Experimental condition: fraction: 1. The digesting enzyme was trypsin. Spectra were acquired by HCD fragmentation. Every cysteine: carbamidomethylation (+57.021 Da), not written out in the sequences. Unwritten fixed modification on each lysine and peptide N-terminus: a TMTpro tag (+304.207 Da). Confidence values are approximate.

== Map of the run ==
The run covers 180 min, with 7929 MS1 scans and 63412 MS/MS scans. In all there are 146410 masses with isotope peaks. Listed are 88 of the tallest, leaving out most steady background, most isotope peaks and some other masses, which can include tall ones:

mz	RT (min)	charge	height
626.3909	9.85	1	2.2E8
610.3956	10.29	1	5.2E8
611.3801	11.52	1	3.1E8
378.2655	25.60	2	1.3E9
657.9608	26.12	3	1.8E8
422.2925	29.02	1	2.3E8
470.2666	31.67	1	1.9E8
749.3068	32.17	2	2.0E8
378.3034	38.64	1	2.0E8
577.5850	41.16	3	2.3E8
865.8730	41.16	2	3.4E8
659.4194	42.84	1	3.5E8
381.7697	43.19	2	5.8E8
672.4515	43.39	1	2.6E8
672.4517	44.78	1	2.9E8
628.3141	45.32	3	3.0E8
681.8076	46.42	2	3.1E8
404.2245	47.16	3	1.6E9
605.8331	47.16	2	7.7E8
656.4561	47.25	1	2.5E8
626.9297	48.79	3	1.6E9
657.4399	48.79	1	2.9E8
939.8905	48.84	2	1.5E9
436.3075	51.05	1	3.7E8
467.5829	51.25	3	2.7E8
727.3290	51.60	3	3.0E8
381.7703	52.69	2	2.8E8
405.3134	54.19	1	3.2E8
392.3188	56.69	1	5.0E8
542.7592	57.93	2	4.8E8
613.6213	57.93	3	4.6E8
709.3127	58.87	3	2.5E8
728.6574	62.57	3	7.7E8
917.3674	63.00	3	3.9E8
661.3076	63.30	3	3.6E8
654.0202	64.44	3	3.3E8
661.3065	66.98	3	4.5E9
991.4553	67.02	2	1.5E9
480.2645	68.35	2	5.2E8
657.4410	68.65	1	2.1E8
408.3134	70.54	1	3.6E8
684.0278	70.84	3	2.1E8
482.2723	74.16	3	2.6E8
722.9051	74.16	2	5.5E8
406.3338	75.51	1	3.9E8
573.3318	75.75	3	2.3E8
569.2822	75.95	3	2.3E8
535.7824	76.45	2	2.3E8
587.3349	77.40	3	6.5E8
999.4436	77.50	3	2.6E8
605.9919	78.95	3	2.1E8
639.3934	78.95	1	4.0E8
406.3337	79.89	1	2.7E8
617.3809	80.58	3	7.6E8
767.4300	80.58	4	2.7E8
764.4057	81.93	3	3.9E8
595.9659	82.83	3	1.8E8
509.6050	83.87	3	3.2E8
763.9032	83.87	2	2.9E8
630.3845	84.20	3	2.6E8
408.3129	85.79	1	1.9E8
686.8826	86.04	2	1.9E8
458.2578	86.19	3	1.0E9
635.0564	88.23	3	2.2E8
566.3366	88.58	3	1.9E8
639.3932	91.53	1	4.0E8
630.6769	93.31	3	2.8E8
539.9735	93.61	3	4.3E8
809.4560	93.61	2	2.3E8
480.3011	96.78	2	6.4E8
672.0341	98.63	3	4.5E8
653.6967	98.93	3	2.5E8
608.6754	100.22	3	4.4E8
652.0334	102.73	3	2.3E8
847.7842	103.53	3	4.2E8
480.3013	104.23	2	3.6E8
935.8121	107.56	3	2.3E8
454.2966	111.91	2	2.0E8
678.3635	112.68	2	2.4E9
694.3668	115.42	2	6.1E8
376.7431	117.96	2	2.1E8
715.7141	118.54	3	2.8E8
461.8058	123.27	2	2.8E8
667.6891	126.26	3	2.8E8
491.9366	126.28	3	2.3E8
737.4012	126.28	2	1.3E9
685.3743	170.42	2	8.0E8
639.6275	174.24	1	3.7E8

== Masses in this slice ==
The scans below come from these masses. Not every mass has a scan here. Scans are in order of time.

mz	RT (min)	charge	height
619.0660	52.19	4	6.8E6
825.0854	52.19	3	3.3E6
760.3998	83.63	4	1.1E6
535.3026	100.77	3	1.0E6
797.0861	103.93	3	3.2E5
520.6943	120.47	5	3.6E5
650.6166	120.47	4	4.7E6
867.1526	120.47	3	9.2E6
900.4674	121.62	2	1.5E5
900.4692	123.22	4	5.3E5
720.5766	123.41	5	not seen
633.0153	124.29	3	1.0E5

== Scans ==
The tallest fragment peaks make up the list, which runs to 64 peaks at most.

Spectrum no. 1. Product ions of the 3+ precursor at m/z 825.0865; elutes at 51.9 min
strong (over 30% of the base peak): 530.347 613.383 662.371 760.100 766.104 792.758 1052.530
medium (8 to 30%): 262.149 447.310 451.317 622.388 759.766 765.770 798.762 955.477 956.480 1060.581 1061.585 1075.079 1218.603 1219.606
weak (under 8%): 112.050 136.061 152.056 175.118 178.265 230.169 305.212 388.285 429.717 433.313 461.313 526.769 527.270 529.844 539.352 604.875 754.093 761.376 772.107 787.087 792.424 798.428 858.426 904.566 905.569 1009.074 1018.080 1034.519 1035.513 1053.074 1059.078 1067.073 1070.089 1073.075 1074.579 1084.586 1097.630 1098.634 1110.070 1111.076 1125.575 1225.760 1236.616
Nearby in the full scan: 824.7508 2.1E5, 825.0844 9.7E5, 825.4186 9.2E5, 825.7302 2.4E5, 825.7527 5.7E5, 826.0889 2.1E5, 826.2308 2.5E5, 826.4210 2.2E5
Likeliest peptide: RKPS[Phospho]PS[Phospho]PPPPTATESR (0.99)
Assignments: y_10 1052.53 | b_4-H3PO4++ 530.35 | b_6-H3PO4++ 662.37 | y_12-H3PO4 isotope 1219.61 | b_2++ 447.31 | y_2 262.15 | y_12-H3PO4 1218.60 | y_9 isotope 956.48 | y_9 955.48 | y_10-NH3 1035.51 | y_8 858.43 | y_10-H2O 1034.52 | y_1 175.12 | precursor-H3PO4+++ 792.42 | y_10++ isotope 527.27 | intact tag 305.21 | y_10++ 526.77 | b_1 461.31 | y_8++ 429.72 | y_7 761.38

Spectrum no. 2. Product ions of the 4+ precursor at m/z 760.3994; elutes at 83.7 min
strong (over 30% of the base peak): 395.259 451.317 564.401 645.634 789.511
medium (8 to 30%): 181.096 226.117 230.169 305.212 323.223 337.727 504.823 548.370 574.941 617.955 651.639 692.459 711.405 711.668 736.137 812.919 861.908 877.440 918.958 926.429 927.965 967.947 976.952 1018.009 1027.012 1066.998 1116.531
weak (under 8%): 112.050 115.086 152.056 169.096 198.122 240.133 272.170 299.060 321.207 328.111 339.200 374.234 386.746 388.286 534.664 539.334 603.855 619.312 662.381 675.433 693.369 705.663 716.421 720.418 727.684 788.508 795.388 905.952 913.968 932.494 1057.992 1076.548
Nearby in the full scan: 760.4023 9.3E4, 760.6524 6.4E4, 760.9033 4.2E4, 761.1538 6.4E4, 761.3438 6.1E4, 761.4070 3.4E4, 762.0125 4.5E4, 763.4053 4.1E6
Likeliest peptide: KRDS[Phospho]ESESDETPTVPQLK (0.95)
Assignments: y_4 789.51 | y_1 451.32 | y_4++ 395.26 | y_2 564.40 | b_11-H2O++ 967.95 | int. PQ 226.12 | b_11-H3PO4++ 927.97 | b_13-H2O++ 1067.00 | b_10+++ 617.96 | b_10-H3PO4++ 877.44 | b_10++ 926.43 | b_9++ 861.91 | b_9-H3PO4++ 812.92 | b_13-H3PO4++ 1027.01 | b_11++ 976.95 | y_3 692.46 | b_11+++ 651.64 | intact tag 305.21 | b_9+++ 574.94 | b_14-H2O++ 1116.53 | b_3++ 504.82 | y_4-NH3++ 386.75 | y_3-NH3 675.43 | int. PQL 339.20 | b_5-H3PO4++ 603.86 | b_8-H2O++ 795.39 | b_14-H3PO4++ 1076.55 | int. PQ-CO 198.12 | b_4-H3PO4++ 539.33

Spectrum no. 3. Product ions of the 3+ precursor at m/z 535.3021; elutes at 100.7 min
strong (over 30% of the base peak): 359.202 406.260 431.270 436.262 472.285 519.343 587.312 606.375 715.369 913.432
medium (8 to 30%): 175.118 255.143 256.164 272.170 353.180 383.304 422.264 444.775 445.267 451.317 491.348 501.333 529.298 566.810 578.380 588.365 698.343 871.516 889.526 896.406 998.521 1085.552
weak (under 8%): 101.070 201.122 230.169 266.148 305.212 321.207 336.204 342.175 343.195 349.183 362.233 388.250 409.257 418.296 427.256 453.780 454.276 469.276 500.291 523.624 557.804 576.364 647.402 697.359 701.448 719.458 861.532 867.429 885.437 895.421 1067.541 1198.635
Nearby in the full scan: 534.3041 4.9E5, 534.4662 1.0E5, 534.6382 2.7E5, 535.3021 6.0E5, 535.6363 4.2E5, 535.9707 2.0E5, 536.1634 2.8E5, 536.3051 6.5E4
Likeliest peptide: TLLQES[Phospho]PK (0.50); alternatively something else (0.50)
Assignments: b_2 519.34 | y_3 715.37 | b_1 406.26 | y_3-NH3 698.34 | y_6 1085.55 | b_5-H2O 871.52 | b_5 889.53 | a_2 491.35 | y_1 451.32 | b_2-H2O 501.33 | precursor-H2O+++ 529.30 | intact tag 305.21 | immonium Q 101.07 | y_3-H2O 697.36 | y_3-H2O++ 349.18 | y_6-H2O 1067.54 | a_5 861.53 | y_7 1198.64

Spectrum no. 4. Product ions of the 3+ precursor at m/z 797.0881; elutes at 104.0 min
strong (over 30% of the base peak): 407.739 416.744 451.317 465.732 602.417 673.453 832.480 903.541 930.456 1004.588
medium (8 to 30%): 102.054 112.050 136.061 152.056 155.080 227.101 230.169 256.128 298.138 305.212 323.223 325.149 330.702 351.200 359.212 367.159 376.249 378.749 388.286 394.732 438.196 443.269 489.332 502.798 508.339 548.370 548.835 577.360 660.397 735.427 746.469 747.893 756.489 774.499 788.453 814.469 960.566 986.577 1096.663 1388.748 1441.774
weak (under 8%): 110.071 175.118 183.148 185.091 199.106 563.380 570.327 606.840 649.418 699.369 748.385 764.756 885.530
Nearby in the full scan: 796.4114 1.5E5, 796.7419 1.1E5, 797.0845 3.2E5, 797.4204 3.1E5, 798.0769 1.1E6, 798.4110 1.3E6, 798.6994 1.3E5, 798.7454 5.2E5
Likeliest peptide: ALLATETPEASAPGTS[Phospho]GK (0.95); alternatively ALLATETPEASAPGT[Phospho]SGK (0.05)
The doubt is over which residue is modified.
Assignments for the leading candidate: y_6++ 465.73 | b_7 1004.59 | y_6-H3PO4 832.48 | b_6 903.54 | b_4 673.45 | y_1 451.32 | y_6 930.46 | y_6-H3PO4++ 416.74 | b_3 602.42 | int. PE 227.10 | y_2 508.34 | b_2 489.33 | y_3-H3PO4 577.36 | intact tag 305.21 | b_5 774.50 | int. PEA 298.14 | b_1 376.25 | y_5-H3PO4 735.43 | b_7-H2O 986.58 | b_12-H2O 1441.77 | b_5-H2O 756.49 | int. SAP 256.13 | int. PG 155.08 | b_11 1388.75 | immonium E 102.05 | b_6-H2O 885.53 | int. TP 199.11

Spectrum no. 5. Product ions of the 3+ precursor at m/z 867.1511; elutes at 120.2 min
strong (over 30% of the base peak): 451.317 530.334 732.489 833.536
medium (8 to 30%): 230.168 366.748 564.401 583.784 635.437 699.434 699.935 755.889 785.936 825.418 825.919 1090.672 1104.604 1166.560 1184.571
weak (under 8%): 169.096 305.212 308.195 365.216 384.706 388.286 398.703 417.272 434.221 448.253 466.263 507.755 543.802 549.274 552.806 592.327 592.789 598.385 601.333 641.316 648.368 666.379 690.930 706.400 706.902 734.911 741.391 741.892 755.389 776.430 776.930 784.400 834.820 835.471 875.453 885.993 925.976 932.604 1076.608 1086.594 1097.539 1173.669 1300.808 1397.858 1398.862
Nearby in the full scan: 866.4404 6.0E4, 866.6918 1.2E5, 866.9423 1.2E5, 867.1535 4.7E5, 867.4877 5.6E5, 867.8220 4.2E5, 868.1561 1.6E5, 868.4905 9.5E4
Likeliest peptide: RS[Phospho]PAAFTSPPIGTVTPALK (0.95)
Assignments: y_4 732.49 | y_1 451.32 | y_5 833.54 | b_2-H3PO4 530.33 | y_2 564.40 | y_11++ isotope 699.94 | y_11++ 699.43 | y_3 635.44 | b_13-H2O++ isotope 825.92 | b_13-H2O++ 825.42 | b_8-H2O 1184.57 | b_8-H3PO4 1104.60 | y_8 1090.67 | y_4++ 366.75 | b_11++ isotope 755.89 | int. PA 169.10 | b_4++ 398.70 | b_5++ 434.22 | b_7-H2O++ 549.27 | b_9-H2O++ 641.32 | b_8-H2O++ 592.79 | intact tag 305.21 | int. PPI 308.20 | y_6 932.60 | int. PPIGT 466.26 | b_7-H2O 1097.54 | b_11++ 755.39 | b_11-H3PO4++ isotope 706.90 | y_11 isotope 1398.86 | y_5++ 417.27 | y_11 1397.86 | b_6++ 507.76 | b_11-H3PO4++ 706.40 | b_9-H3PO4++ 601.33 | int. PPIG 365.22 | b_8-H3PO4++ 552.81 | y_10 1300.81 | b_12-H3PO4++ 734.91

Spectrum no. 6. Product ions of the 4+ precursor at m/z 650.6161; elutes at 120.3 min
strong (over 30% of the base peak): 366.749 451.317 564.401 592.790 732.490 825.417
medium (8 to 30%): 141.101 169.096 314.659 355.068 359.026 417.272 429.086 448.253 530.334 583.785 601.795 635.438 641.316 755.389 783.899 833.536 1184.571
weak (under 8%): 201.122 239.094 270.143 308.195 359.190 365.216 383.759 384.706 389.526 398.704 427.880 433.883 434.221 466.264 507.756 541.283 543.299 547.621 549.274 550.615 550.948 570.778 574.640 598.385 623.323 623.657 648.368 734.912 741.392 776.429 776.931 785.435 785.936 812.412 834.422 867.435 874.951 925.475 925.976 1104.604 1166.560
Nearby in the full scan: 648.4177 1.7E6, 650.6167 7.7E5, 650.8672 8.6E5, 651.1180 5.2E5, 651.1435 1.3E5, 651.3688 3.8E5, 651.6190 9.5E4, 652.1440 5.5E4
The same neutral mass as scan 5, at another charge and at about the same time. Recurring here: that scan's b_11++, y_1, y_2, y_3, y_4, y_4++, y_5 and y_5++.
Likeliest peptide: RS[Phospho]PAAFTSPPIGTVTPALK (0.98)
Assignments: y_4 732.49 | y_1 451.32 | b_8-H2O++ 592.79 | y_2 564.40 | b_13-H2O++ 825.42 | y_4++ 366.75 | y_3 635.44 | y_5 833.54 | b_11++ 755.39 | int. PA 169.10 | b_8++ 601.80 | b_12++ 783.90 | b_2-H3PO4 530.33 | y_5++ 417.27 | b_9-H2O++ 641.32 | int. PA-CO 141.10 | b_8-H2O 1184.57 | b_2++ 314.66 | b_5++ 434.22 | b_15-H2O++ isotope 925.98 | int. TV 201.12 | b_7-H2O++ 549.27 | b_5 867.44 | b_14-H2O++ 874.95 | int. PPIG 365.22 | b_13-H3PO4++ isotope 785.94 | int. PPIGT 466.26 | b_13++ 834.42 | int. TPA 270.14 | b_4++ 398.70 | b_15-H2O++ 925.48 | b_13-H3PO4++ 785.44 | int. GTVT 359.19 | b_8-H3PO4 1104.60 | int. PPI 308.20 | b_6++ 507.76 | b_12-H3PO4++ 734.91

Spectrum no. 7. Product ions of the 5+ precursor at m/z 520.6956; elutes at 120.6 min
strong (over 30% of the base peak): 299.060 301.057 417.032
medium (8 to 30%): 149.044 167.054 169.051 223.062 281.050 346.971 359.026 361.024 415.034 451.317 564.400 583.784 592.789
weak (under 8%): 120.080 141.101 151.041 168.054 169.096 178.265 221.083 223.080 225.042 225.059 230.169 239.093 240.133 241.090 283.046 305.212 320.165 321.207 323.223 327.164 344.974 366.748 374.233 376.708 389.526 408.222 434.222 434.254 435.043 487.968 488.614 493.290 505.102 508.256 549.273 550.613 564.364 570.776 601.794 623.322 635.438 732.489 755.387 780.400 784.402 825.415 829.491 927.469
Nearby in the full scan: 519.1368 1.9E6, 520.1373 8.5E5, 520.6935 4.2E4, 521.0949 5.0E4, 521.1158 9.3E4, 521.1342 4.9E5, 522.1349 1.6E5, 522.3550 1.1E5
Likeliest peptide: RSPAAFTS[Phospho]PPIGTVTPALK (0.45); alternatively RS[Phospho]PAAFTSPPIGTVTPALK (0.10); alternatively RSPAAFT[Phospho]SPPIGTVTPALK (0.05); alternatively something else (0.40)
The doubt is over which residue is modified.
Assignments for the leading candidate: y_1 451.32 | b_8-H2O++ 592.79 | y_2 564.40 | y_4 732.49 | b_13-H2O++ 825.42 | immonium F 120.08 | y_4++ 366.75 | b_8++ 601.79 | b_11++ 755.39 | y_3 635.44 | intact tag 305.21

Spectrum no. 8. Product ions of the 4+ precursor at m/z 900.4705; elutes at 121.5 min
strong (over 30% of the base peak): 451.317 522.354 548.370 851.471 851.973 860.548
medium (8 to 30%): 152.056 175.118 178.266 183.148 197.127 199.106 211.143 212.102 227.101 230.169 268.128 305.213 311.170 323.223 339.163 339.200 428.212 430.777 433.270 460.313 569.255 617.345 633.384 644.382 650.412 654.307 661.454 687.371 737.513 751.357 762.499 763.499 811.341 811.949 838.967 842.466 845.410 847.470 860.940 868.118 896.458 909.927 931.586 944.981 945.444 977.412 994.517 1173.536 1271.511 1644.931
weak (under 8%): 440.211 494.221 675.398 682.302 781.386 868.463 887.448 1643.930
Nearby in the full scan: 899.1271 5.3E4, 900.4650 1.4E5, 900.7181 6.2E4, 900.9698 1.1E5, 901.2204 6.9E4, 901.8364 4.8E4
Likeliest peptide: KT[Phospho]VS[Phospho]FSAAEEAPVPEPSTAAPLQAK (0.85); alternatively KT[Phospho]VSFS[Phospho]AAEEAPVPEPSTAAPLQAK (0.05)
The doubt is over which residue is modified.
Assignments for the leading candidate: y_5 860.55 | y_1 451.32 | y_2 522.35 | b_11-H3PO4++ 896.46 | y_5++ 430.78 | y_3 650.41 | b_10-H3PO4++ 860.94 | b_11++ 945.44 | y_6 931.59 | b_10++ 909.93 | y_3-NH3 633.38 | intact tag 305.21 | b_13-H3PO4++ 994.52 | b_3-H3PO4++ 460.31 | y_4 763.50 | b_12-H3PO4++ 944.98 | b_1 737.51 | b_9++ 845.41 | int. PSTAA 428.21 | b_5-H3PO4++ 617.35 | int. PLQ 339.20 | y_10++ 644.38

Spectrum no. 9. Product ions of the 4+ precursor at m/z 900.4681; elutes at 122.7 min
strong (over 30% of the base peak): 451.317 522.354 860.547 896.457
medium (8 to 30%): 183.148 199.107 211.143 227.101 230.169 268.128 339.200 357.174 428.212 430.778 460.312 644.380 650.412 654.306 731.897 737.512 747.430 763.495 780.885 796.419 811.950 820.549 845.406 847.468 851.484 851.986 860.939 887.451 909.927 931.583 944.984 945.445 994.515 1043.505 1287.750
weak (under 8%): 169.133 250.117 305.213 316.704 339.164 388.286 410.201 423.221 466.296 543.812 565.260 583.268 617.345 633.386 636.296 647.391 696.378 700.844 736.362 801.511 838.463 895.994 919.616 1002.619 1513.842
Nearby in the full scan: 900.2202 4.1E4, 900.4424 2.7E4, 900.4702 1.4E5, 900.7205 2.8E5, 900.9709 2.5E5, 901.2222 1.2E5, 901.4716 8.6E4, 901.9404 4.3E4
Same precursor as scan 8. The peaks in common include that scan's y_1, y_2, y_3, y_4, y_5, y_5++, y_6 and y_10++.
Likeliest peptide: KT[Phospho]VS[Phospho]FSAAEEAPVPEPSTAAPLQAK (0.98)
Assignments: y_5 860.55 | y_2 522.35 | y_1 451.32 | b_11-H3PO4++ 896.46 | b_10-H3PO4++ 860.94 | y_3 650.41 | int. PE 227.10 | b_11++ 945.45 | y_5++ 430.78 | y_6 931.58 | int. PSTAA 428.21 | b_10++ 909.93 | b_13-H3PO4++ 994.52 | y_10++ 644.38 | b_2-H3PO4 820.55 | int. PL-CO 183.15 | y_4 763.50 | int. PLQ 339.20 | b_9-H3PO4++ 796.42 | b_9++ 845.41 | b_3-H3PO4++ 460.31 | int. PSTA 357.17 | b_12-H3PO4++ 944.98 | b_8++ 780.89 | int. PL 211.14 | y_10 1287.75 | b_13++ 1043.51 | int. PE-CO 199.11 | b_8-H3PO4++ 731.90 | b_1 737.51 | intact tag 305.21 | y_7 1002.62 | b_5-H3PO4++ 617.35 | int. PEPSTA 583.27 | y_3-NH3 633.39 | b_3-H3PO4 919.62 | b_7-H3PO4++ 696.38 | b_6-H2O++ 700.84 | y_12 1513.84 | y_6++ 466.30 | b_7-H2O++ 736.36 | int. PVPE 423.22 | b_4-H3PO4++ 543.81

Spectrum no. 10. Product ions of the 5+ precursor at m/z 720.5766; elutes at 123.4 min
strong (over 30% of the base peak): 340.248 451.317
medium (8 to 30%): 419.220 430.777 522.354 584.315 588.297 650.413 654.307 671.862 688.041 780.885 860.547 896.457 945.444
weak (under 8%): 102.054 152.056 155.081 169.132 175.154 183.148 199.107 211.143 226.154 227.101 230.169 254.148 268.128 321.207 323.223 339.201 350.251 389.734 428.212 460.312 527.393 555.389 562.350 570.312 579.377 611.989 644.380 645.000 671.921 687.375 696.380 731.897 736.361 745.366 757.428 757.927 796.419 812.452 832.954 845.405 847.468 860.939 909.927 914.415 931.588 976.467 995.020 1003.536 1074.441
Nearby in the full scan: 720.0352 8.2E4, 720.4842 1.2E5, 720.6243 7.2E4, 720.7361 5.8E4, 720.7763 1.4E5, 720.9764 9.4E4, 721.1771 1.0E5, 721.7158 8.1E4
Likeliest peptide: KT[Phospho]VS[Phospho]FSAAEEAPVPEPSTAAPLQAK (0.45); alternatively KT[Phospho]VSFS[Phospho]AAEEAPVPEPSTAAPLQAK (0.35); alternatively KTVS[Phospho]FS[Phospho]AAEEAPVPEPSTAAPLQAK (0.15)
The doubt is over which residue is modified.
Assignments for the leading candidate: y_1 451.32 | y_2 522.35 | y_5 860.55 | y_3 650.41 | y_5++ 430.78 | b_11++ 945.44 | b_11-H3PO4++ 896.46 | b_8++ 780.89 | b_9-H3PO4++ 796.42 | b_10-H3PO4++ 860.94 | b_3-H3PO4++ 460.31 | b_8-H3PO4++ 731.90 | b_10++ 909.93 | y_12++ isotope 757.93 | b_7-H2O++ 736.36 | b_9++ 845.41 | y_10++ 644.38 | int. PLQ 339.20 | y_12++ 757.43 | b_7-H3PO4++ 696.38 | immonium E 102.05 | int. PSTAA 428.21 | b_7++ 745.37 | y_6 931.59

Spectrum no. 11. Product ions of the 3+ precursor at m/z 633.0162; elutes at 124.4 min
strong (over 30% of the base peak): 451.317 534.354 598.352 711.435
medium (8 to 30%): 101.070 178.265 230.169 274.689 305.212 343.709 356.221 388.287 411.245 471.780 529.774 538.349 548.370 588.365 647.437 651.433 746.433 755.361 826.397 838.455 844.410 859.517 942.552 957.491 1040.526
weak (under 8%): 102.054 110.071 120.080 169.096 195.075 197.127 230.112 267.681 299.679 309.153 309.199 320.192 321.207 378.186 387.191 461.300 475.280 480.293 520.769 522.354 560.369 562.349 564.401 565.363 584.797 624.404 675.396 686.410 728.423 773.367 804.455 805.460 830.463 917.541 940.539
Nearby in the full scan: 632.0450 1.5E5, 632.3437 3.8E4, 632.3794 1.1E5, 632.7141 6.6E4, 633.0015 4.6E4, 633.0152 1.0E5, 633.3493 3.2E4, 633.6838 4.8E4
Likeliest peptide: TS[Phospho]LSALTQLM[Oxidation]K (0.70); alternatively T[Phospho]SLSALTQLM[Oxidation]K (0.25)
The doubt is over which residue is modified.
Assignments for the leading candidate: y_1 451.32 | y_2 598.35 | y_2-CH4SO 534.35 | y_3 711.44 | b_5 844.41 | b_4-H2O 755.36 | intact tag 305.21 | b_5-H2O 826.40 | b_5-H3PO4 746.43 | b_6 957.49 | y_3-CH4SO 647.44 | b_7-H2O 1040.53 | b_3-H3PO4 588.37 | b_6-H3PO4 859.52 | y_3++ 356.22 | immonium Q 101.07 | y_2++ 299.68 | int. TQ 230.11 | y_2-CH4SO++ 267.68 | b_2-H3PO4 475.28 | y_5 940.54 | b_4-H3PO4 675.40 | b_4 773.37

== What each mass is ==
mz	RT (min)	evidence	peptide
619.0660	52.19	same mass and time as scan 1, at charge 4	RKPS[Phospho]PS[Phospho]PPPPTATESR
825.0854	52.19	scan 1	RKPS[Phospho]PS[Phospho]PPPPTATESR
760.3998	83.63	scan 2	KRDS[Phospho]ESESDETPTVPQLK
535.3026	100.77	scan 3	TLLQES[Phospho]PK (uncertain)
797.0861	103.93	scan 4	ALLATETPEASAPGTS[Phospho]GK (site uncertain)
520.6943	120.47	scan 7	RSPAAFTS[Phospho]PPIGTVTPALK (only a guess)
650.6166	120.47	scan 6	RS[Phospho]PAAFTSPPIGTVTPALK
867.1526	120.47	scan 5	RS[Phospho]PAAFTSPPIGTVTPALK
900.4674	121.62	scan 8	KT[Phospho]VS[Phospho]FSAAEEAPVPEPSTAAPLQAK (site uncertain)
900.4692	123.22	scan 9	KT[Phospho]VS[Phospho]FSAAEEAPVPEPSTAAPLQAK
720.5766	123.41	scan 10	KT[Phospho]VS[Phospho]FSAAEEAPVPEPSTAAPLQAK (site uncertain)
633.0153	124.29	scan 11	TS[Phospho]LSALTQLM[Oxidation]K (site uncertain)